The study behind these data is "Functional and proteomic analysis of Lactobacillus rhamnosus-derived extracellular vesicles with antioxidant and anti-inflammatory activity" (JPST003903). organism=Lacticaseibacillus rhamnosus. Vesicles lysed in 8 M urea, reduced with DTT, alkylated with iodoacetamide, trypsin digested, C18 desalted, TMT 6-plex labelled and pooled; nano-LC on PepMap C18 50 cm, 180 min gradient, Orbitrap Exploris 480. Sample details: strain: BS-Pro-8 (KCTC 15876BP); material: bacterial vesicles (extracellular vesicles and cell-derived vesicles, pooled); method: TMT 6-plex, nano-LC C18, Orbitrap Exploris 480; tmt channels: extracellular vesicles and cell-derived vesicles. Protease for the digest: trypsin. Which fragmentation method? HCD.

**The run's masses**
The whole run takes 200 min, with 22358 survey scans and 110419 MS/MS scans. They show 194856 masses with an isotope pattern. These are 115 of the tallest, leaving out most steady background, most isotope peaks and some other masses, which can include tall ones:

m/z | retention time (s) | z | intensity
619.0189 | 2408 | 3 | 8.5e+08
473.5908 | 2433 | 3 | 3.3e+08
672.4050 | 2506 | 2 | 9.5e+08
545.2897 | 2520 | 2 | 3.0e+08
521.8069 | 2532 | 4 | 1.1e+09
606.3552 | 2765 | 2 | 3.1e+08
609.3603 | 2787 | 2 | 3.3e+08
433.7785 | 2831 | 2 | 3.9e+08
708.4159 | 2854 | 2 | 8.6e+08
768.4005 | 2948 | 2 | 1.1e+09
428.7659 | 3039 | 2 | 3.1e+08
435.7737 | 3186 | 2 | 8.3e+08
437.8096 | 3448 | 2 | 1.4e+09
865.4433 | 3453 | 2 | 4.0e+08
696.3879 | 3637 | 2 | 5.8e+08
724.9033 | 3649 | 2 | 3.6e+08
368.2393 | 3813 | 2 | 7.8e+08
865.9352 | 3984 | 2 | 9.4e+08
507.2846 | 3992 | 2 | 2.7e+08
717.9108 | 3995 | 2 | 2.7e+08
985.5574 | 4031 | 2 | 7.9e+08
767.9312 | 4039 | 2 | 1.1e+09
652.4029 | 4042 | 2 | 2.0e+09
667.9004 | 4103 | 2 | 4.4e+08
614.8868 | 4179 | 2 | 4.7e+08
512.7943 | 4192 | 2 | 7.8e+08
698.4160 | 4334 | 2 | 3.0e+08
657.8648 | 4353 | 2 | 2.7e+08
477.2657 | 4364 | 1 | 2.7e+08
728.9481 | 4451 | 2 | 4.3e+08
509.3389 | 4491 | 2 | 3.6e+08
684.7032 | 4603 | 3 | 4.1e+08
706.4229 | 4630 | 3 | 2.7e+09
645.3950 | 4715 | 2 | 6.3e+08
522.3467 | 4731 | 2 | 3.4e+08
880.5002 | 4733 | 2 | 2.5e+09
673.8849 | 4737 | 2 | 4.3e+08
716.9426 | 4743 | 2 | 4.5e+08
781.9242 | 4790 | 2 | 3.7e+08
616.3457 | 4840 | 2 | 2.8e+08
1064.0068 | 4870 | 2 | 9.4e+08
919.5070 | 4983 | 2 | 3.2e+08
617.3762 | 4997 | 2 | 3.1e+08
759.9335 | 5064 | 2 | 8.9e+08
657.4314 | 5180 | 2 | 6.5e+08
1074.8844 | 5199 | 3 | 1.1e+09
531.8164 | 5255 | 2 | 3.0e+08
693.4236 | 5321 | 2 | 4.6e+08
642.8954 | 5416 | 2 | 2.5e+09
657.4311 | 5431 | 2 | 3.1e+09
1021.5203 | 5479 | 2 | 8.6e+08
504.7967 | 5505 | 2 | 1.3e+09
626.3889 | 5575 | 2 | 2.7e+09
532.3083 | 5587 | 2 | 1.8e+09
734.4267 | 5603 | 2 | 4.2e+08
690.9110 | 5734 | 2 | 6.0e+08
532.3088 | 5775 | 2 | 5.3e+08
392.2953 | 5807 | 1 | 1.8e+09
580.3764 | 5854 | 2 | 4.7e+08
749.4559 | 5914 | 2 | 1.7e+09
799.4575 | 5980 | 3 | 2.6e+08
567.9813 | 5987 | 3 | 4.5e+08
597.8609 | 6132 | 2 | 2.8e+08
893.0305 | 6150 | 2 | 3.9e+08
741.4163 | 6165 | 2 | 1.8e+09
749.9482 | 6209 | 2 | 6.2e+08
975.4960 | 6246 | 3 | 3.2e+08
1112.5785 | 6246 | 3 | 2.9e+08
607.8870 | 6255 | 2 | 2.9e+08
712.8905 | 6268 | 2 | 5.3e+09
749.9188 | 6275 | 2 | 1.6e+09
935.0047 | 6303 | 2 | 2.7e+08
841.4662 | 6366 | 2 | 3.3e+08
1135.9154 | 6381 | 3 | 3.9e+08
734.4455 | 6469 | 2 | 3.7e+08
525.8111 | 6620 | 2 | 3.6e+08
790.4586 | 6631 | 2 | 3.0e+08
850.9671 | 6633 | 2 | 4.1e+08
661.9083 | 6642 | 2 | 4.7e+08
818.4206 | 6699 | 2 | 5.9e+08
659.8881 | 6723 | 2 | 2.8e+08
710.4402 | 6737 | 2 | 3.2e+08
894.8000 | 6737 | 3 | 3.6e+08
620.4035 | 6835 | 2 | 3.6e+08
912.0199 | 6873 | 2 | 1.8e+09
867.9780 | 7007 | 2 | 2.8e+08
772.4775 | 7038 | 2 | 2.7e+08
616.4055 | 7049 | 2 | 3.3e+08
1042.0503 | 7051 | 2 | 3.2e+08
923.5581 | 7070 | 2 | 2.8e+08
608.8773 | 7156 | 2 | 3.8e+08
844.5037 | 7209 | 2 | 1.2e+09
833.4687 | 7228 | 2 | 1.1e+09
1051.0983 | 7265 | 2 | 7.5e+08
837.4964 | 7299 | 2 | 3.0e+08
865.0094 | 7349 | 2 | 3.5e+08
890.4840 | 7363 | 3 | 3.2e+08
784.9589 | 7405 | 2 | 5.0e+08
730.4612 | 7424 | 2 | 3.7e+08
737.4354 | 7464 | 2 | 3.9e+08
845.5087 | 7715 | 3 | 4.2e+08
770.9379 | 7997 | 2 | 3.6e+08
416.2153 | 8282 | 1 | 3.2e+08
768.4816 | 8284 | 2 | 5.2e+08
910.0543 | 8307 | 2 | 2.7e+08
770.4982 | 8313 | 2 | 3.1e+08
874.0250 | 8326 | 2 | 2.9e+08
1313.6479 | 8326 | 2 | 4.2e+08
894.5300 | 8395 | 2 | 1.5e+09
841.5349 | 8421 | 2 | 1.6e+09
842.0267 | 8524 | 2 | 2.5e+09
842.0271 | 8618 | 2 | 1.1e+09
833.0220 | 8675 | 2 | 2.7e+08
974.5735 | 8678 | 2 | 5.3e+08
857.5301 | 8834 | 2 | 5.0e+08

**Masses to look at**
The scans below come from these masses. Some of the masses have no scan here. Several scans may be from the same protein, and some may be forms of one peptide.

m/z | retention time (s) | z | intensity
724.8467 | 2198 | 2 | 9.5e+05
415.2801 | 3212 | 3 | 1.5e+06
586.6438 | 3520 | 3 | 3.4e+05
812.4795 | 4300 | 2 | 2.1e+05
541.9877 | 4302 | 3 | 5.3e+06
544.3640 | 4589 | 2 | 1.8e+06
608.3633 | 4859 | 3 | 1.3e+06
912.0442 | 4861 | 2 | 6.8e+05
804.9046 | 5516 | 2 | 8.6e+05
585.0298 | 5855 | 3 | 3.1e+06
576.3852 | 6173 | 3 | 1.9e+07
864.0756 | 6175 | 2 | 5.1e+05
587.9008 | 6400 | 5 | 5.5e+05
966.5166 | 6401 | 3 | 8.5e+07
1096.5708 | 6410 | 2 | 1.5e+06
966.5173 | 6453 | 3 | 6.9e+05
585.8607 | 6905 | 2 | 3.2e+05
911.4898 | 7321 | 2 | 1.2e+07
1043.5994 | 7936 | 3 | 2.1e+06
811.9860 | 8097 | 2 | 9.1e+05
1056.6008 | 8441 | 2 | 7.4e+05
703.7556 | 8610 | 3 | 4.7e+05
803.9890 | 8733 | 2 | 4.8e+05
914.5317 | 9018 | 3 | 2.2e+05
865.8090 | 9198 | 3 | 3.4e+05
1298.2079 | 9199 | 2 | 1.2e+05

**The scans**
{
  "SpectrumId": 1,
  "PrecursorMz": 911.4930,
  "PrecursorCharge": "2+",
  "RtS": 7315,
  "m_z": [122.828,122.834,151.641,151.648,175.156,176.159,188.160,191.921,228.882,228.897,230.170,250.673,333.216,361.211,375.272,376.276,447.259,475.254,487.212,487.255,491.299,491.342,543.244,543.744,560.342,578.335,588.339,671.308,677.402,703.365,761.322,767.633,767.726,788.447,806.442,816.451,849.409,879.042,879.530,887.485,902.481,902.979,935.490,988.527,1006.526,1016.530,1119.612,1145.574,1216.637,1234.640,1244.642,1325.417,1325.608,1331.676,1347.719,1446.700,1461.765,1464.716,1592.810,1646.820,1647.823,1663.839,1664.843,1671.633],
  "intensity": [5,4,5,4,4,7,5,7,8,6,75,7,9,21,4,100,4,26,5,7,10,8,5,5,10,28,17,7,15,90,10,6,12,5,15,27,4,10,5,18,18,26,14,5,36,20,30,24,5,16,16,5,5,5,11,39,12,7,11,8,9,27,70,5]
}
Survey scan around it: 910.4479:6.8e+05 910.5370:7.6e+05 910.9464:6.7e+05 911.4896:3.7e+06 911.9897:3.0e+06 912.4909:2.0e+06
Best hit: (tmt)-MNLDIAEEVSDK(tmt) (high, 99%)
Annotation: y1 +K(tmt) 376.28, y2 +D 491.30, y3 +S 578.34, y4 +V 677.40, y5 +E 806.44, y6 +E 935.49, y7 +A 1006.53, y8 +I 1119.61, y9 +D 1234.64, y10 +L 1347.72, y11 +N 1461.77, b1 +(tmt)-M 361.21, b2 +N 475.25, b3 +L 588.34, b4 +D 703.37, b5 +I 816.45, b6 +A 887.49, b7 +E 1016.53, b8 +E 1145.57, b9 +V 1244.64, b10 +S 1331.68, b11 +D 1446.70, y9-H2O 1216.64, a1 333.22, a2 447.26, a3 560.34, parent-H2O++ 902.48, parent-NH3++ 902.98, whole tag 230.17

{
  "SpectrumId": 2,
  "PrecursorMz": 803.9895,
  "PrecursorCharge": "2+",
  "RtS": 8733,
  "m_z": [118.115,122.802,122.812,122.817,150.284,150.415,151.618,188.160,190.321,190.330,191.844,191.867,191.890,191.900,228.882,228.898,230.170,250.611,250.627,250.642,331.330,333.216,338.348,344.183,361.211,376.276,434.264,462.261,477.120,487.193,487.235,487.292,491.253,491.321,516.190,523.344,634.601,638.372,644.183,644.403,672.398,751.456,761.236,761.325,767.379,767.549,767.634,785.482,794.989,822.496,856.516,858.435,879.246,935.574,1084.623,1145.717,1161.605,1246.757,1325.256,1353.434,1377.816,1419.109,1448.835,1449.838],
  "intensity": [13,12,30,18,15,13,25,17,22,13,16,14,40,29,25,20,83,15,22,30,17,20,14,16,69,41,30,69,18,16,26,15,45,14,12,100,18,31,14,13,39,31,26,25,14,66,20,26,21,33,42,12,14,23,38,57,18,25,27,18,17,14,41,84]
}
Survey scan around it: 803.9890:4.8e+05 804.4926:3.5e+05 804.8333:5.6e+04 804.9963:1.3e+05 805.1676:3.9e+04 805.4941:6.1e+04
Best hit: (tmt)-MTPIIALDFK(tmt) (high, 99%)
Annotation: y1 +K(tmt) 376.28, y2 +F 523.34, y3 +D 638.37, y4 +L 751.46, y5 +A 822.50, y6 +I 935.57, y8 +PI 1145.72, y9 +T 1246.76, b1 +(tmt)-M 361.21, b2 +T 462.26, b4 +PI 672.40, b5 +I 785.48, b6 +A 856.52, b8 +LD 1084.62, a1 333.22, a2 434.26, a4 644.40, parent-H2O++ 794.99, whole tag 230.17

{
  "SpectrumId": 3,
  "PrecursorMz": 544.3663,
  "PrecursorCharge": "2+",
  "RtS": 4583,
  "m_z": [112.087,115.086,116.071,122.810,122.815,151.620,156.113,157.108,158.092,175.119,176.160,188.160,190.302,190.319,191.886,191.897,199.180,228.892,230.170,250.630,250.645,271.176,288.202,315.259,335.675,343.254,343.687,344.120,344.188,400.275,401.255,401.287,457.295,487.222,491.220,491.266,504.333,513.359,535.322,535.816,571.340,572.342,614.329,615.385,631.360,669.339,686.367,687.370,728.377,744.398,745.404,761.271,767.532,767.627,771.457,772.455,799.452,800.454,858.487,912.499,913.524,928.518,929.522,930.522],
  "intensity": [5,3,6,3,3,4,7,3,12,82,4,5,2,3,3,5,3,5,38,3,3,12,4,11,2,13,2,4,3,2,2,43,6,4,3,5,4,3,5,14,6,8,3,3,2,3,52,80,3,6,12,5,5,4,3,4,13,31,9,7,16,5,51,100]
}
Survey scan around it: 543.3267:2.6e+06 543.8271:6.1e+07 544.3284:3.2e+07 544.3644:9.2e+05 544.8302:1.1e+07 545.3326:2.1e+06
Best hit: no confident match
Seems to contain ions of: (tmt)-INNDILR, 2+, precursor 543.83. Ions: y1 175.12, y2 288.20, y3 401.29, b2 457.30, b3 571.34, b4 686.37, y6 744.40, b5 799.45

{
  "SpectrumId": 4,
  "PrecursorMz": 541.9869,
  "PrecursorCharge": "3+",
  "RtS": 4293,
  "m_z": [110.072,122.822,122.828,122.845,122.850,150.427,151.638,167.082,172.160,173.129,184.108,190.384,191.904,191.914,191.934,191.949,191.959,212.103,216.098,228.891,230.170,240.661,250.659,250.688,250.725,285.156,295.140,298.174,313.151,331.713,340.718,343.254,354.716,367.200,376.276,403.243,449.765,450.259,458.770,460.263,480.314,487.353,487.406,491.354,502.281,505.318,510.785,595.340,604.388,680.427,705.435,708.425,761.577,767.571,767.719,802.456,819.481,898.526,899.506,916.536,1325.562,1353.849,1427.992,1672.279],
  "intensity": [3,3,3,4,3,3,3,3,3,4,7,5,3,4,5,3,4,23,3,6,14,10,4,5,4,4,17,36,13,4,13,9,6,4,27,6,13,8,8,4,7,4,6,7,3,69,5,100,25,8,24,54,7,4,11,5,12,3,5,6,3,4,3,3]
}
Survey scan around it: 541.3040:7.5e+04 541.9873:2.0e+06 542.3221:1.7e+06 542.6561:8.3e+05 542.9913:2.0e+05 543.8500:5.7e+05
Best hit: (tmt)-LHDIPNTVEK(tmt) (high, 99%)
Annotation: y1 +K(tmt) 376.28, y2 +E 505.32, y3 +V 604.39, y4 +T 705.44, y5 +N 819.48, y6 +P 916.54, y6++ 458.77, b1 +(tmt)-L 343.25, b2 +H 480.31, b2++ 240.66, b3 +D 595.34, b3++ 298.17, b4 +I 708.43, b4++ 354.72, b5++ +P 403.24, b6++ +N 460.26, b7++ +T 510.79, y5-NH3 802.46, y6-H2O 898.53, y6-NH3 899.51, y6-H2O++ 449.77, y6-NH3++ 450.26, a4 680.43, internal-PN-CO 184.11, internal-PN 212.10, internal-NT 216.10, internal-PNT-H2O 295.14, internal-PNT 313.15, imm H 110.07, whole tag 230.17

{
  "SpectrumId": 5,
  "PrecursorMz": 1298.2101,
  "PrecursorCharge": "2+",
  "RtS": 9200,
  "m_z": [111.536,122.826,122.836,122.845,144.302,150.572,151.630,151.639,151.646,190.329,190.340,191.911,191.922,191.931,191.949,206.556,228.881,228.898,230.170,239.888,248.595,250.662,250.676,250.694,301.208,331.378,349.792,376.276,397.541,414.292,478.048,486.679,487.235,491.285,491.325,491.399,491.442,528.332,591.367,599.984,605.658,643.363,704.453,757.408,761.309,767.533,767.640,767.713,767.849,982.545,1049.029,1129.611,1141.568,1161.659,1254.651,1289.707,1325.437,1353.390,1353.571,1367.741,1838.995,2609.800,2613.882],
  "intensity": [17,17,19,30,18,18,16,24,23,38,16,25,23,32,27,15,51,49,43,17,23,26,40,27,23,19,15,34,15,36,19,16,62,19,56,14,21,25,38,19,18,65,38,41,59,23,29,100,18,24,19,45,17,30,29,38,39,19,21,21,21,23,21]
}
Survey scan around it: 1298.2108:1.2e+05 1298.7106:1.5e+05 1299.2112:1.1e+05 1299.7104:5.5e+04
Best hit: (tmt)-AINDNPASELLVFYDLGSAK(tmt) (high, 99%)
Annotation: y1 +K(tmt) 376.28, y4 +GSA 591.37, y5 +L 704.45, y7 +YD 982.55, y8 +F 1129.61, y15 1839.00, b1 +(tmt)-A 301.21, b2 +I 414.29, b3 +N 528.33, b4 +D 643.36, b5 +N 757.41, b9 1141.57, b10 +L 1254.65, b11 +L 1367.74, parent-NH3++ 1289.71, whole tag 230.17

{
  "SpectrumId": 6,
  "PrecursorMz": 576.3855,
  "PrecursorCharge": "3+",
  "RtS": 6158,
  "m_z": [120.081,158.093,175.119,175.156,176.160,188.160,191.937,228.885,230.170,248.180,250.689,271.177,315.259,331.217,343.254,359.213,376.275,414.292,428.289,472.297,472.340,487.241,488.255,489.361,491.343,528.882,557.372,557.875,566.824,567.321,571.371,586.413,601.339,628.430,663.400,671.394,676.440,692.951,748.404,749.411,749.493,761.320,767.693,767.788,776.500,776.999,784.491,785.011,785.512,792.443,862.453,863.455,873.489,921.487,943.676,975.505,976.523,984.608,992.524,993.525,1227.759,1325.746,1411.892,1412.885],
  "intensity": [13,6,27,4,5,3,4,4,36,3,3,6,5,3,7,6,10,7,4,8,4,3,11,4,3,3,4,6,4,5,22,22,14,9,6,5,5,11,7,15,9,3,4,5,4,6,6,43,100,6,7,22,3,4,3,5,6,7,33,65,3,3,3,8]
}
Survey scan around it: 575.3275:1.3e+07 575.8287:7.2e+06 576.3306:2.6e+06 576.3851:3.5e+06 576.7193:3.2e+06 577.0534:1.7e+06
Best hit: (tmt)-IEAQLK(tmt)PLK(tmt) (high, 99%)
Annotation: y1 +K(tmt) 376.28, y2 +L 489.36, y3 +P 586.41, y4 +K(tmt) 943.68, y4++ 472.34, y5++ +L 528.88, y7++ +AQ 628.43, y8++ +E 692.95, b1 +(tmt)-I 343.25, b2 +E 472.30, b4 +AQ 671.39, b6++ +LK(tmt) 571.37, b8++ +PL 676.44, a1 315.26, whole tag 230.17

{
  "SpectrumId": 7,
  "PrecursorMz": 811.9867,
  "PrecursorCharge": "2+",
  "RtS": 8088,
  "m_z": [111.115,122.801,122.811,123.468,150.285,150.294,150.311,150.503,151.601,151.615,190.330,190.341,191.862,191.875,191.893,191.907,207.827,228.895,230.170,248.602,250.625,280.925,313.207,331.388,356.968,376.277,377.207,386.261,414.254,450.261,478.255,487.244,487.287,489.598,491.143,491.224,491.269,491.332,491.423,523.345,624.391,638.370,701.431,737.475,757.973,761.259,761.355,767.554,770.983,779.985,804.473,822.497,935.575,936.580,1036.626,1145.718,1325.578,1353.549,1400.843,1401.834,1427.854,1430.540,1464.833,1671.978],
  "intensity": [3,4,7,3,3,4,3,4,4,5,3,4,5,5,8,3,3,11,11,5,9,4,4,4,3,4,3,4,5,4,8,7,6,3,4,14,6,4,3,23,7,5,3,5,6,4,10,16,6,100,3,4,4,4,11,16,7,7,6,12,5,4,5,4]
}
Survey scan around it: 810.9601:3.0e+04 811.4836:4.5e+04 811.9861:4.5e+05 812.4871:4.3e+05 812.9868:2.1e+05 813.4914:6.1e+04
Compared with scan 2, the neutral mass is about 15.99 Da heavier. The peaks in common include that scan's y1, y2, y3, y5, y6 and y8. Shifted by that mass: that scan's b1 to 377.21, b2 to 478.26.
Best hit: (tmt)-M(ox)TPIIALDFK(tmt) (high, 99%)
Annotation: y1 +K(tmt) 376.28, y2 +F 523.35, y3 +D 638.37, y5 +AL 822.50, y6 +I 935.58, y8 +PI 1145.72, b1 +(tmt)-M(ox) 377.21, b2 +T 478.26, b2-CH4SO 414.25, b4-CH4SO 624.39, b5-CH4SO 737.48, b8-CH4SO 1036.63, a2 450.26, parent-CH4SO++ 779.99, whole tag 230.17, y6 iso1 936.58

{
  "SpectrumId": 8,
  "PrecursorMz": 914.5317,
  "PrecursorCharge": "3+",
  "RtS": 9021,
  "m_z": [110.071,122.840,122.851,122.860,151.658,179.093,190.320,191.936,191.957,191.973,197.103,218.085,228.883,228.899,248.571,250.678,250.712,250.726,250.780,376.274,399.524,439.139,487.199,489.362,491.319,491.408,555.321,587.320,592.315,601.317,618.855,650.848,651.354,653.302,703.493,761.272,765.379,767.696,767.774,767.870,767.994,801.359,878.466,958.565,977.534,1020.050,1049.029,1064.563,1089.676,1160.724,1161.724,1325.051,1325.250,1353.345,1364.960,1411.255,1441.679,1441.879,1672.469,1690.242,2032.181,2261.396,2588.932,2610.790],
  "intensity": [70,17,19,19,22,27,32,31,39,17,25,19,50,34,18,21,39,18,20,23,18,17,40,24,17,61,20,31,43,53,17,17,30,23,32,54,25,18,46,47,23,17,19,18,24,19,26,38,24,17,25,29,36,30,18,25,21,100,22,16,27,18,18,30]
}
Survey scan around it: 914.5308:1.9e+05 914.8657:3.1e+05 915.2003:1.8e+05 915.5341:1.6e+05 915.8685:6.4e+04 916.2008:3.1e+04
Best hit: (tmt)-AM(ox)GM(ox)LLVSHVPAIASGLETLIK(tmt) (high, 99%)
Annotation: y1 +K(tmt) 376.27, y2 +I 489.36, y4 +TL 703.49, y8 1089.68, y9 +A 1160.72, y12 +PAI 1441.88, b5 765.38, b6 +L 878.47, b7 +V 977.53, b8 +S 1064.56, b9++ +H 601.32, b10++ +V 650.85, b18++ 1020.05, b9-H2O++ 592.32, imm H 110.07

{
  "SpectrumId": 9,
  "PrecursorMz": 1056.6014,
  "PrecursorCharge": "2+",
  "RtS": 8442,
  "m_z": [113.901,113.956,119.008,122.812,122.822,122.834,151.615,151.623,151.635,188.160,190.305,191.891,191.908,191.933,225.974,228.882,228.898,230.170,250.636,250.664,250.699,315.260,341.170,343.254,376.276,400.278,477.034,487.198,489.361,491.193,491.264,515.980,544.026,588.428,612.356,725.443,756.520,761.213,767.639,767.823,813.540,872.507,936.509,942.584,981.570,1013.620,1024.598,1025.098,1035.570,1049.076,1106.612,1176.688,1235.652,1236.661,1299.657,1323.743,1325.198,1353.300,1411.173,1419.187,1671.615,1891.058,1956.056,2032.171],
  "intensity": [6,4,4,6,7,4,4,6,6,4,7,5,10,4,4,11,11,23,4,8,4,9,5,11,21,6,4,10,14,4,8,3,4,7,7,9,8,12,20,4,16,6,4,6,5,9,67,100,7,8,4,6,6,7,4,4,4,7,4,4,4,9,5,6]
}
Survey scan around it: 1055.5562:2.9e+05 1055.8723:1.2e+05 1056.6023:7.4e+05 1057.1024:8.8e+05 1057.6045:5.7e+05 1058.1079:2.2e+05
Best hit: (tmt)-IGM(ox)ELFYAEGPAVIK(tmt) (high, 99%)
Annotation: y1 +K(tmt) 376.28, y2 +I 489.36, y3 +V 588.43, y5 +PA 756.52, y6 +G 813.54, y7 +E 942.58, y8 +A 1013.62, y9 +Y 1176.69, y10 +F 1323.74, b1 +(tmt)-I 343.25, b2 +G 400.28, b6 936.51, b9 +YAE 1299.66, b4-CH4SO 612.36, b5-CH4SO 725.44, b6-CH4SO 872.51, b7-CH4SO 1035.57, b8-CH4SO 1106.61, b9-CH4SO 1235.65, a1 315.26, parent-CH4SO++ 1024.60, whole tag 230.17, parent-CH4SO++ iso1 1025.10, b9-CH4SO iso1 1236.66

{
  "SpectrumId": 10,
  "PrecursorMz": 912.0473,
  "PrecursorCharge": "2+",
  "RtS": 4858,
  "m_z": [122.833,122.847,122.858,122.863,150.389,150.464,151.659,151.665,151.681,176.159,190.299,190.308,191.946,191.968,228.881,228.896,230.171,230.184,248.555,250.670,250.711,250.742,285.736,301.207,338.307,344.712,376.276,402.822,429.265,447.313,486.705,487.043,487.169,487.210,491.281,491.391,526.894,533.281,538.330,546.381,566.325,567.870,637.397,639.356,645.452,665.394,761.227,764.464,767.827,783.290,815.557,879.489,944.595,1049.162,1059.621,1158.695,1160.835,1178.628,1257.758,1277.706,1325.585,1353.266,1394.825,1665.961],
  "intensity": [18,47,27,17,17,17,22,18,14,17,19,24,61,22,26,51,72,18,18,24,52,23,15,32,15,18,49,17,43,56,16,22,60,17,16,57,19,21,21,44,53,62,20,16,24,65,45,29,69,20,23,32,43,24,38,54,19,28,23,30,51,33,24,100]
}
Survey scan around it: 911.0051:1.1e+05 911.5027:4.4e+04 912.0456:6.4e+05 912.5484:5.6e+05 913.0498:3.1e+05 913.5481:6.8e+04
Best hit: (tmt)-AQHVVDEGLVVAK(tmt) (high, 99%)
Annotation: y1 +K(tmt) 376.28, y2 +A 447.31, y3 +V 546.38, y4 +V 645.45, y6 +GL 815.56, y7 +E 944.60, y8 +D 1059.62, y9 +V 1158.70, y10 +V 1257.76, y11 +H 1394.83, b1 +(tmt)-A 301.21, b2 +Q 429.27, b3 +H 566.33, b4 +V 665.39, b5 +V 764.46, b6 +D 879.49, b8++ +EG 533.28, b9 +L 1178.63, b10 +V 1277.71, b10++ 639.36, a3 538.33, a4 637.40, whole tag 230.17

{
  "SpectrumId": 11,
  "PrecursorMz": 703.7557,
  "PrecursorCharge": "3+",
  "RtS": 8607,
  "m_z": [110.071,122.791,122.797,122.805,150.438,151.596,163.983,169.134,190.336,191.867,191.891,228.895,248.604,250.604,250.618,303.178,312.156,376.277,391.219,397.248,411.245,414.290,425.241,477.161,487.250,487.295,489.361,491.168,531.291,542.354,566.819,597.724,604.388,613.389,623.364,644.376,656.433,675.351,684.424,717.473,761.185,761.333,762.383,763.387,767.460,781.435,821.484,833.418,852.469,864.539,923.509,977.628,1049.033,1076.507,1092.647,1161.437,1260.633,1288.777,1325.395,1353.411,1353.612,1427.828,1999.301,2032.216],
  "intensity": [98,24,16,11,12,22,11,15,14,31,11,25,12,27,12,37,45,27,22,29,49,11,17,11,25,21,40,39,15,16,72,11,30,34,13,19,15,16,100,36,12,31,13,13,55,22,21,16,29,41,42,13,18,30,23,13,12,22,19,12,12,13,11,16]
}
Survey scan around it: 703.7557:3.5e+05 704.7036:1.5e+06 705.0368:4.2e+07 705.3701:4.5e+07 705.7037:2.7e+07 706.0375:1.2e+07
Best hit: (tmt)-AIQAAHPVDIFLDLK(tmt) (high, 99%)
Annotation: y1 +K(tmt) 376.28, y2 +L 489.36, y3 +D 604.39, y4 +L 717.47, y5 +F 864.54, y6 +I 977.63, y7 +D 1092.65, y9 +PV 1288.78, b2 +(tmt)-AI 414.29, b3 +Q 542.35, b4 +A 613.39, b5 +A 684.42, b6 +H 821.48, b6++ 411.25, b9++ +PVD 566.82, b10++ +I 623.36, a5 656.43, internal-PVD 312.16, internal-PVDI 425.24, imm H 110.07

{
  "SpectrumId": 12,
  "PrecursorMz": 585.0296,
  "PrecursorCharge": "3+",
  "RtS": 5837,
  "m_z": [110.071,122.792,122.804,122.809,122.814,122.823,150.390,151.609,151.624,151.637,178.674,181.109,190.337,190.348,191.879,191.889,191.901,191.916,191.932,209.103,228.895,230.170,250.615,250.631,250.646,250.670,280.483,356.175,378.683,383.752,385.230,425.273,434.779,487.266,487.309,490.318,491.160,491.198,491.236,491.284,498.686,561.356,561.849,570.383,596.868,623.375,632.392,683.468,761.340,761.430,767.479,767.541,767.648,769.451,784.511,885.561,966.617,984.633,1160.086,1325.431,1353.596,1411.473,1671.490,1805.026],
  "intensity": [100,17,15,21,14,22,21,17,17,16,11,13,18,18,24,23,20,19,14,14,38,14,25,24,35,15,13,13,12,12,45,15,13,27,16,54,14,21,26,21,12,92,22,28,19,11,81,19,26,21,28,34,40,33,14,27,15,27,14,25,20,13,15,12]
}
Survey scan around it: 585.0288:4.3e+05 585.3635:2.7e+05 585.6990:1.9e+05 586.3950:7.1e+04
Best hit: (tmt)-LGVALTTVHAAGGK(tmt) (high, 99%)
Annotation: y3 +GGK(tmt) 490.32, y4 +A 561.36, y5 +A 632.39, y6 +H 769.45, y6++ 385.23, b4 570.38, b5 +L 683.47, b6 +T 784.51, b7 +T 885.56, b8 +V 984.63, b10++ +HA 596.87, b8-H2O 966.62, b11-H2O++ 623.38, imm H 110.07, whole tag 230.17

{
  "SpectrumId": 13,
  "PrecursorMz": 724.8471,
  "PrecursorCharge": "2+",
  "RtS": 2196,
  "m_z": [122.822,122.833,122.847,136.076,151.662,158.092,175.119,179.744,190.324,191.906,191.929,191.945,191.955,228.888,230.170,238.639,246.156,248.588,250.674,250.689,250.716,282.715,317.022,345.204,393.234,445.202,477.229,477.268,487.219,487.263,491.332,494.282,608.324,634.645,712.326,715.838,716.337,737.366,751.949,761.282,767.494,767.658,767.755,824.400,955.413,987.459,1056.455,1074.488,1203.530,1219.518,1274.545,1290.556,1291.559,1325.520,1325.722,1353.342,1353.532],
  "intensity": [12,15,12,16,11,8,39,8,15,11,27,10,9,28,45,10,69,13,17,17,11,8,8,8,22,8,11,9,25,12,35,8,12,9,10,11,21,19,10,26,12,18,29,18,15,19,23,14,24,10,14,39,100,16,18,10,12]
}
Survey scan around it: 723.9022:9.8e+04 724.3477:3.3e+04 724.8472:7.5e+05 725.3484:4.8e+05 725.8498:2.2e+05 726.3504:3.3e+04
Best hit: (tmt)-YTNESYSEAR (high, 99%)
Annotation: y1 +R 175.12, y2 +A 246.16, y6 712.33, y8 +NE 955.41, y9 +T 1056.46, b1 +(tmt)-Y 393.23, b2 +T 494.28, b3 +N 608.32, b4 +E 737.37, b5 +S 824.40, b6 +Y 987.46, b7 +S 1074.49, b8 +E 1203.53, y1-NH3 158.09, y4-NH3 445.20, parent-H2O++ 715.84, parent-NH3++ 716.34, imm Y 136.08, whole tag 230.17

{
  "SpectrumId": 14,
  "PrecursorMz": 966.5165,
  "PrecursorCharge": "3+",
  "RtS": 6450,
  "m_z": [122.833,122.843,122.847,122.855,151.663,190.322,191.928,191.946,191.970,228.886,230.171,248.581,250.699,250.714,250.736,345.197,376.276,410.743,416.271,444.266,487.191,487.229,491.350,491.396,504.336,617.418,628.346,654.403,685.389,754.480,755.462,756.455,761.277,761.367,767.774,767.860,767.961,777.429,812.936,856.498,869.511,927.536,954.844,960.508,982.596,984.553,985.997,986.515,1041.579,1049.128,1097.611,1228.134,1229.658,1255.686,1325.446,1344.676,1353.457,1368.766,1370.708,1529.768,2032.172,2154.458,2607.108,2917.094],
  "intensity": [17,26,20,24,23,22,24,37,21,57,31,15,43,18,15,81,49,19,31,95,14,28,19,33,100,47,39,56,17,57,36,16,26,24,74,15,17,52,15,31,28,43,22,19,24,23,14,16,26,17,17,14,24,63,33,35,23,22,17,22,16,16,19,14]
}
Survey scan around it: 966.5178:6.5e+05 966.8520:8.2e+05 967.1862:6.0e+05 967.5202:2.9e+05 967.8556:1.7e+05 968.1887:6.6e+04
Best hit: (tmt)-DVPITTAGGTSDGQIGTDLDHIQK(tmt) (high, 99%)
Annotation: y1 +K(tmt) 376.28, y2 +Q 504.34, y3 +I 617.42, y4 +H 754.48, y5 +D 869.51, y6 +L 982.60, y7 +D 1097.61, y9 +GT 1255.69, y9++ 628.35, y10 +I 1368.77, y12++ +GQ 777.43, y17++ 986.00, b1 +(tmt)-D 345.20, b2 +V 444.27, b4 +PI 654.40, b6 +TT 856.50, b7 +A 927.54, b8 +G 984.55, b9 +G 1041.58, b11 +TS 1229.66, b12 +D 1344.68, b14 +GQ 1529.77, a2 416.27, parent-H2O+++ 960.51, whole tag 230.17

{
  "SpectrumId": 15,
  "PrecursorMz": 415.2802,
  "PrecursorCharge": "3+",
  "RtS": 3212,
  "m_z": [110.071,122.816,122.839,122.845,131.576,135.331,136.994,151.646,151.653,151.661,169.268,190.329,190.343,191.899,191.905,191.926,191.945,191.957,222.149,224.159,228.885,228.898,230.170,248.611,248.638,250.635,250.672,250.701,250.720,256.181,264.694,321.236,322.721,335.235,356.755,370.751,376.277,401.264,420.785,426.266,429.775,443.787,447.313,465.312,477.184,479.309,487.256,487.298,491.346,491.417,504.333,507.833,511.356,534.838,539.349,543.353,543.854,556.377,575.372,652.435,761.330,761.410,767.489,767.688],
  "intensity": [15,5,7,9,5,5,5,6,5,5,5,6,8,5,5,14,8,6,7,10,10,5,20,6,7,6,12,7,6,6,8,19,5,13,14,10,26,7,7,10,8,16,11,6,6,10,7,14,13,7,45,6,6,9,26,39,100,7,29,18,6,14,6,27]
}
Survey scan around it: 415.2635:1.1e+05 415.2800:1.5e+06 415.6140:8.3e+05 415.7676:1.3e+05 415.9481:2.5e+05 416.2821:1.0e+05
Best hit: (tmt)-RGLLAGAK(tmt) (high, 99%)
Annotation: y1 +K(tmt) 376.28, y2 +A 447.31, y2++ 224.16, y3 +G 504.33, y4 +A 575.37, b2++ +(tmt)-RG 222.15, b3 +L 556.38, b4++ +L 335.24, b5++ +A 370.75, b2-NH3 426.27, b3-NH3 539.35, b4-NH3 652.44, whole tag 230.17

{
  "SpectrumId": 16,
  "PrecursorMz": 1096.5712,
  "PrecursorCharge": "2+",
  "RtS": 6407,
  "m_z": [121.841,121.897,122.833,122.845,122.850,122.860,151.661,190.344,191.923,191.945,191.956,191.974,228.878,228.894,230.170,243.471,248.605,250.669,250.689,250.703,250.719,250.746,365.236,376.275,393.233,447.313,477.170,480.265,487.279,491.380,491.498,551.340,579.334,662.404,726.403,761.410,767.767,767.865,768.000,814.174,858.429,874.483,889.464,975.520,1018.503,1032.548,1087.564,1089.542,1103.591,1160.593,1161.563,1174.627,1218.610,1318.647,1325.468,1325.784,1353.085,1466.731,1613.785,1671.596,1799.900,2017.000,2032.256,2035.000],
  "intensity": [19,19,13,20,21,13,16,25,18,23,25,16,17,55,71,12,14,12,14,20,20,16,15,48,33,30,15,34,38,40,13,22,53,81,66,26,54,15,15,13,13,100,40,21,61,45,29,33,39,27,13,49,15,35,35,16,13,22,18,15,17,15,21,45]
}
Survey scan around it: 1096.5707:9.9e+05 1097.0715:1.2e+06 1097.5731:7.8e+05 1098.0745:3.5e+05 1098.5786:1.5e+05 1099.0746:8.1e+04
Best hit: (tmt)-YSVFYEAAGTPDSQAK(tmt) (high, 99%)
Annotation: y1 +K(tmt) 376.28, y2 +A 447.31, y4 +SQ 662.40, y6 +PD 874.48, y7 +T 975.52, y8 +G 1032.55, y9 +A 1103.59, y10 +A 1174.63, y12 +YE 1466.73, y13 +F 1613.79, y15 +SV 1799.90, b1 +(tmt)-Y 393.23, b2 +S 480.27, b3 +V 579.33, b4 +F 726.40, b5 +Y 889.46, b6 +E 1018.50, b7 +A 1089.54, b8 +A 1160.59, b10 +GT 1318.65, a1 365.24, a3 551.34, parent-H2O++ 1087.56, whole tag 230.17

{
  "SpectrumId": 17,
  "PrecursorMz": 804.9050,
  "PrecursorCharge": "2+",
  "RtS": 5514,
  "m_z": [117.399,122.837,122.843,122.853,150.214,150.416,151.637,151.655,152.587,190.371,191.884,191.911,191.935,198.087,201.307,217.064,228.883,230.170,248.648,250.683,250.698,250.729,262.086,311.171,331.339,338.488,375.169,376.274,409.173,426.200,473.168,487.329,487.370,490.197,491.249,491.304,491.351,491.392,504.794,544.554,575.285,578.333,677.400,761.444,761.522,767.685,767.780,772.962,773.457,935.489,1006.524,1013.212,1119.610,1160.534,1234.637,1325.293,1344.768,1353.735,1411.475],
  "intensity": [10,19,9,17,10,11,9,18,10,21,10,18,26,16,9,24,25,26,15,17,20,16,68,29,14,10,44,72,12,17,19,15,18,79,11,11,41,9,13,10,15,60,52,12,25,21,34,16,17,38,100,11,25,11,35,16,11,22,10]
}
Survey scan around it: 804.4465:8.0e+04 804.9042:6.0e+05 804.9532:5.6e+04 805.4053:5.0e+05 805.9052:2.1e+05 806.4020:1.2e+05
Against scan 1, the neutral mass is about 213.18 Da lighter. Recurring here: scan 1's y1, y2, y3, y4, y6, y7, y8 and y9. Shifted by that mass: scan 1's b2 to 262.09, b3 to 375.17, b4 to 490.20.
Best hit: M(ox)NLDIAEEVSDK(tmt) (high, 99%)
Annotation: y1 +K(tmt) 376.27, y2 +D 491.30, y3 +S 578.33, y4 +V 677.40, y6 +EE 935.49, y7 +A 1006.52, y8 +I 1119.61, y9 +D 1234.64, b2 +M(ox)N 262.09, b3 +L 375.17, b4 +D 490.20, b2-CH4SO 198.09, b3-CH4SO 311.17, b4-CH4SO 426.20, b4-NH3 473.17, whole tag 230.17

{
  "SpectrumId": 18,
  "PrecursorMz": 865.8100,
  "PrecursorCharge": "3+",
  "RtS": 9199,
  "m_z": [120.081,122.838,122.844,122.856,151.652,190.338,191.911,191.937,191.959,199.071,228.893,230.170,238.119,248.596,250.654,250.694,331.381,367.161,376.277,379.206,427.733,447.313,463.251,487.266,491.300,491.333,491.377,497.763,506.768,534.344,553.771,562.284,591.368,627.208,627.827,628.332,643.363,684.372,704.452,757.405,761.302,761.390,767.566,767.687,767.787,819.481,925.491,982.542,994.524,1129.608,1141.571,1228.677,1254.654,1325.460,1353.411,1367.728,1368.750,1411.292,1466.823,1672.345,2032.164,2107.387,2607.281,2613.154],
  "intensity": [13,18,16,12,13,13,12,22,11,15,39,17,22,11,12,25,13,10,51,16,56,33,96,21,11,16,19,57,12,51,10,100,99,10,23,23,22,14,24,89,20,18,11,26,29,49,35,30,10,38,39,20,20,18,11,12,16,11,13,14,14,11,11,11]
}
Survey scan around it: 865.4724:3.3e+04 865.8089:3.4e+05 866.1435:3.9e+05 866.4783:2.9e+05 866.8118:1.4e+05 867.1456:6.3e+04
Same neutral mass as scan 5, at another charge and at about the same time. Recurring here: scan 5's b9, b10, b11, y1, y4, y5, y7 and y8.
Best hit: (tmt)-AINDNPASELLVFYDLGSAK(tmt) (high, 99%)
Annotation: y1 +K(tmt) 376.28, y2 +A 447.31, y3 +S 534.34, y4 +G 591.37, y5 +L 704.45, y6 +D 819.48, y7 +Y 982.54, y8 +F 1129.61, y9 +V 1228.68, b4 643.36, b5 +N 757.41, b7 +PA 925.49, b9 +SE 1141.57, b10 +L 1254.65, b11 +L 1367.73, b8-H2O 994.52, imm F 120.08, whole tag 230.17

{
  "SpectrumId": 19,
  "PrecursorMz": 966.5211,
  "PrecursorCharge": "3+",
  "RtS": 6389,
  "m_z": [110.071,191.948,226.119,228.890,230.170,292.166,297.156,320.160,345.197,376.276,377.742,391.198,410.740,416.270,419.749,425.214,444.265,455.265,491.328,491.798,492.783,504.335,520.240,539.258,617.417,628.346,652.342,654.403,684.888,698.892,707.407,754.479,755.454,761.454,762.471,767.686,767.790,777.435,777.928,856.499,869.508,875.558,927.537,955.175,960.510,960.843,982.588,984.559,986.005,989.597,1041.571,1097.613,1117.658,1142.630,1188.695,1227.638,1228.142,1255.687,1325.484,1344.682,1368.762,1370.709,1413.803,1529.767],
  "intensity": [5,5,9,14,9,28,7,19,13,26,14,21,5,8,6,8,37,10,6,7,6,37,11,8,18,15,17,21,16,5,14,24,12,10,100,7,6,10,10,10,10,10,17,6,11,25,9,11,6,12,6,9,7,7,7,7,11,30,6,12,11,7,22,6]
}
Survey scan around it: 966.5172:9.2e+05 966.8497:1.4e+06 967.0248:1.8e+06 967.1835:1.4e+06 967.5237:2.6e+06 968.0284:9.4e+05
The same precursor as scan 14. Shared peaks include scan 14's y5, y6, y7, y9, y9++, y10, y12++ and y17++.
Best hit: (tmt)-DVPITTAGGTSDGQIGTDLDHIQK(tmt) (fairly high, 90%)
Annotation: y1 +K(tmt) 376.28, y2 +Q 504.34, y3 +I 617.42, y4 +H 754.48, y4++ 377.74, y5 +D 869.51, y6 +L 982.59, y6++ 491.80, y7 +D 1097.61, y9 +GT 1255.69, y9++ 628.35, y10 +I 1368.76, y10++ 684.89, y12++ +GQ 777.44, y17++ 986.01, y22++ 1227.64, b1 +(tmt)-D 345.20, b2 +V 444.27, b4 +PI 654.40, b5 +T 755.45, b6 +T 856.50, b7 +A 927.54, b8 +G 984.56, b9 +G 1041.57, b10 +T 1142.63, b12 +SD 1344.68, b14 +GQ 1529.77, a2 416.27, parent-H2O+++ 960.51, parent-NH3+++ 960.84, imm H 110.07, whole tag 230.17, y22++ iso1 1228.14

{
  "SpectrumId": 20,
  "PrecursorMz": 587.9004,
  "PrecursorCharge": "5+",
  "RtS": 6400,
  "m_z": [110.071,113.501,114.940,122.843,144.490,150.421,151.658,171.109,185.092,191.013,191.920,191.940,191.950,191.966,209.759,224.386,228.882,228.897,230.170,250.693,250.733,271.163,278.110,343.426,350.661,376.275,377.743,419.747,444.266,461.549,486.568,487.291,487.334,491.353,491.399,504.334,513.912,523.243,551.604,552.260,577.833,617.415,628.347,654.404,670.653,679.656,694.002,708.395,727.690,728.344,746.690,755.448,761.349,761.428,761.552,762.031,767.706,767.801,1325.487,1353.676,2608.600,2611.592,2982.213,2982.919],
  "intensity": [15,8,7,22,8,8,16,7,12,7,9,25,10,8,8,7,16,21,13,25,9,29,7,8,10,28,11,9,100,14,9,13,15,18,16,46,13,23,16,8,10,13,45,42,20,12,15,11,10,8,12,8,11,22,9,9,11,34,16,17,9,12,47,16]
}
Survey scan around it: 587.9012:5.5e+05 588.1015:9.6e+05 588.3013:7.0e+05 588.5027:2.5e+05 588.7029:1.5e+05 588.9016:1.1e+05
Best hit: (tmt)-DVPITTAGGTSDGQIGTDLDHIQK(tmt) with a calcium ion in place of two protons (+37.947 Da) (unlocalised) (low, 40%) / other (low, 60%)
Annotation: y1 +K(tmt) 376.28, y2 +Q 504.33, y3 +I 617.42, y4++ +H 377.74, y9++ 628.35, y18+++ 694.00, y19+++ +T 727.69, b2 +(tmt)-DV 444.27, b4 +PI 654.40, b5 +T 755.45, imm H 110.07, whole tag 230.17

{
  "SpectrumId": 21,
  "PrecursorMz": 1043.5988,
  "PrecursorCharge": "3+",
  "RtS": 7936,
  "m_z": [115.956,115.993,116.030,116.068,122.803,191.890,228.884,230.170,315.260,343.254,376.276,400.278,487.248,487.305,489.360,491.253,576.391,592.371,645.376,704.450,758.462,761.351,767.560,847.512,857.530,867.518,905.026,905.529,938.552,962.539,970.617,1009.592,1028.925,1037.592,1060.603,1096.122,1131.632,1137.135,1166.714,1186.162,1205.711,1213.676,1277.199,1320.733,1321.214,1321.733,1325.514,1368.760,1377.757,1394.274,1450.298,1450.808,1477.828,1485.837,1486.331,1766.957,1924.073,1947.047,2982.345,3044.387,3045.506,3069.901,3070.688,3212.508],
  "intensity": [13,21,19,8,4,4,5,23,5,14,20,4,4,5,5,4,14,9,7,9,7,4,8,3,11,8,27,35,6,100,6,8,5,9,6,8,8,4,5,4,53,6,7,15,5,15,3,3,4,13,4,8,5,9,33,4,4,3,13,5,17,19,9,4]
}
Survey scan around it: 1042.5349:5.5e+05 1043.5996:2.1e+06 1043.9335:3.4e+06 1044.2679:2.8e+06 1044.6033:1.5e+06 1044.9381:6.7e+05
Best hit: (tmt)-LGSSAIVIGRPITQADDPVAAYQSIK(tmt) (high, 99%)
Annotation: y1 +K(tmt) 376.28, y2 +I 489.36, y3 +S 576.39, y4 +Q 704.45, y5 +Y 867.52, y6 +A 938.55, y7 +A 1009.59, y9 +PV 1205.71, y10 +D 1320.73, y20++ 1186.16, y23++ +SAI 1321.73, b1 +(tmt)-L 343.25, b2 +G 400.28, b3 +S 487.31, b5 +SA 645.38, b6 +I 758.46, b7 +V 857.53, b8 +I 970.62, b10++ +GR 592.37, b15++ 847.51, b16++ +D 905.03, b17 +D 1924.07, b17++ 962.54, b19++ +PV 1060.60, b20++ +A 1096.12, b21++ +A 1131.63, b23++ +YQ 1277.20, b10-NH3 1166.71, a1 315.26, parent-H2O+++ 1037.59, whole tag 230.17, b16++ iso1 905.53

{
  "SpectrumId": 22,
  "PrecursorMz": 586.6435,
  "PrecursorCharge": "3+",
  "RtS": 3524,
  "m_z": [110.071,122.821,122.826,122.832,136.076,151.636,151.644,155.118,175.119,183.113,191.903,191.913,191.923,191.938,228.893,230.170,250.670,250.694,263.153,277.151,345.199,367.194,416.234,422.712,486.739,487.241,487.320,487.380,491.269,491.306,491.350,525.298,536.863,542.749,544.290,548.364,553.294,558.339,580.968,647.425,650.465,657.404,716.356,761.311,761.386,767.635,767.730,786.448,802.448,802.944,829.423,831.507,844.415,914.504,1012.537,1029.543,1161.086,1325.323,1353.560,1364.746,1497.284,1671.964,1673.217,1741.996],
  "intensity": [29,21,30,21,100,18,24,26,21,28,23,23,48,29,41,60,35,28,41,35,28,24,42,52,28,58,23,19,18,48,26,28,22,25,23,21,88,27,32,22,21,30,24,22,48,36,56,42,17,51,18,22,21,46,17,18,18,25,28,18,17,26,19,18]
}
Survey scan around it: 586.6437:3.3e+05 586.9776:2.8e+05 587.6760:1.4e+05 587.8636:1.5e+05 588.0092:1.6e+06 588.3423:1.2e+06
Best hit: (tmt)-DAHYQQEVNVIGR (high, 99%)
Annotation: y1 +R 175.12, y5 558.34, y6 +V 657.40, y7 +E 786.45, y8 +Q 914.50, b1 +(tmt)-D 345.20, b2 +A 416.23, b3 +H 553.29, b3++ 277.15, b4 +Y 716.36, b5 +Q 844.42, b5++ 422.71, b6++ +Q 486.74, b7-NH3++ 542.75, a3 525.30, parent-NH3+++ 580.97, imm H 110.07, imm Y 136.08, whole tag 230.17

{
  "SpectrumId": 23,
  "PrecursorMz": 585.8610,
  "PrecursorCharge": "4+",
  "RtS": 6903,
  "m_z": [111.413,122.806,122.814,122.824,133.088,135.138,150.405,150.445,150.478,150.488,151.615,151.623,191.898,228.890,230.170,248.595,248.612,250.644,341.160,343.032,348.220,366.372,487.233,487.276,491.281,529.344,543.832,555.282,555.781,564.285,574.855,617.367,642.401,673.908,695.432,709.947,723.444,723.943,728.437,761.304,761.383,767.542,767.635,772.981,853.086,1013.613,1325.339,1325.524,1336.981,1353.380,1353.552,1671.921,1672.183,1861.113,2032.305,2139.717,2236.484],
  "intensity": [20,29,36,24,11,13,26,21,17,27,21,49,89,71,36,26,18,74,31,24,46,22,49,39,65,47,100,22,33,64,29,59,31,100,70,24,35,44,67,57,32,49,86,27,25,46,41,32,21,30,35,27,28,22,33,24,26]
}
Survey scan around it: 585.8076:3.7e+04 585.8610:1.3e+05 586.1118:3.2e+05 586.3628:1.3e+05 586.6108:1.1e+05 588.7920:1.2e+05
Best hit: (tmt)-SVTK(tmt)PDFLVVTPGIRPR (fairly high, 90%)
Annotation: y6 695.43, y6++ 348.22, b6++ 543.83, b7++ +F 617.37, b8++ +L 673.91, b9++ +V 723.44, b10++ +V 772.98, whole tag 230.17, b9++ iso1 723.94

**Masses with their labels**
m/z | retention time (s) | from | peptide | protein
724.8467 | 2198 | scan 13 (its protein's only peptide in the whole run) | (tmt)-YTNESYSEAR | Uncharacterized protein (A0A6N3AES2) (rests on one peptide)
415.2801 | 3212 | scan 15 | (tmt)-RGLLAGAK(tmt) | pyrF
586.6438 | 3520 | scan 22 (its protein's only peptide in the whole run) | (tmt)-DAHYQQEVNVIGR | 1,4-dihydroxy-2-naphthoate polyprenyltransferase (A0AAX0K198) (rests on one peptide)
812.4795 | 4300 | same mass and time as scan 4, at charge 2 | (tmt)-LHDIPNTVEK(tmt) | pyrF
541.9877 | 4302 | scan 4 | (tmt)-LHDIPNTVEK(tmt) | pyrF
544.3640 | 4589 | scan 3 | not assigned | -
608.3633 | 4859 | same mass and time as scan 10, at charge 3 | (tmt)-AQHVVDEGLVVAK(tmt) | Uncharacterized protein (A0A2A5L5M5)
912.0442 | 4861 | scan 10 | (tmt)-AQHVVDEGLVVAK(tmt) | Uncharacterized protein (A0A2A5L5M5)
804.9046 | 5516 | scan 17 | M(ox)NLDIAEEVSDK(tmt) | dhaM
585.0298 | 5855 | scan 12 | (tmt)-LGVALTTVHAAGGK(tmt) | pyrF
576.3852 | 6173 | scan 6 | (tmt)-IEAQLK(tmt)PLK(tmt) | dhaM
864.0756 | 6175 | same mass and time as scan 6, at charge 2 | (tmt)-IEAQLK(tmt)PLK(tmt) | dhaM
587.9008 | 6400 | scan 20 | (tmt)-DVPITTAGGTSDGQIGTDLDHIQK(tmt), carrying a calcium ion in place of two protons (+37.947 Da) at an undetermined site (only a guess) | dhaM, if the peptide is right
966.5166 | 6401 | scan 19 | (tmt)-DVPITTAGGTSDGQIGTDLDHIQK(tmt) | dhaM
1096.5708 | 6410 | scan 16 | (tmt)-YSVFYEAAGTPDSQAK(tmt) | Uncharacterized protein (A0A2A5L5M5)
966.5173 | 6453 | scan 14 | (tmt)-DVPITTAGGTSDGQIGTDLDHIQK(tmt) | dhaM
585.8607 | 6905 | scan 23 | (tmt)-SVTK(tmt)PDFLVVTPGIRPR | pyrF
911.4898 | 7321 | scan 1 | (tmt)-MNLDIAEEVSDK(tmt) | dhaM
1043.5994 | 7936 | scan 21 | (tmt)-LGSSAIVIGRPITQADDPVAAYQSIK(tmt) | pyrF
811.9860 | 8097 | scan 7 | (tmt)-M(ox)TPIIALDFK(tmt) | pyrF
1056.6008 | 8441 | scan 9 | (tmt)-IGM(ox)ELFYAEGPAVIK(tmt) | pyrF
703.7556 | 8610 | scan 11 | (tmt)-AIQAAHPVDIFLDLK(tmt) | pyrF
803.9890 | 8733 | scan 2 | (tmt)-MTPIIALDFK(tmt) | pyrF
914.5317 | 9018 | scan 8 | (tmt)-AM(ox)GM(ox)LLVSHVPAIASGLETLIK(tmt) | dhaM
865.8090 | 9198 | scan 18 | (tmt)-AINDNPASELLVFYDLGSAK(tmt) | dhaM
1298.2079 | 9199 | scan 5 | (tmt)-AINDNPASELLVFYDLGSAK(tmt) | dhaM

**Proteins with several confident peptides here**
- Scans 1, 5, 6, 8, 14, 17, 18 and 19: 5 peptides of phosphoenolpyruvate--glycerone phosphotransferase (dhaM, A0A7Y7QGQ4). These scans cover residues 2-23, 28-83 and 112-120 of its 122 residues. Scan 20 may belong here too.
- Scans 2, 4, 7, 9, 11, 12, 15, 21 and 23: 8 peptides of Orotidine 5'-phosphate decarboxylase (pyrF, A0AB74ICQ3). These scans cover residues 1-10, 32-71, 79-92, 100-107, 171-187 and 206-231 of its 239 residues.
- Scans 10 and 16: 2 peptides of Uncharacterized protein (BWR10_01085, A0A2A5L5M5). These scans cover residues 32-44 and 50-65 of its 80 residues.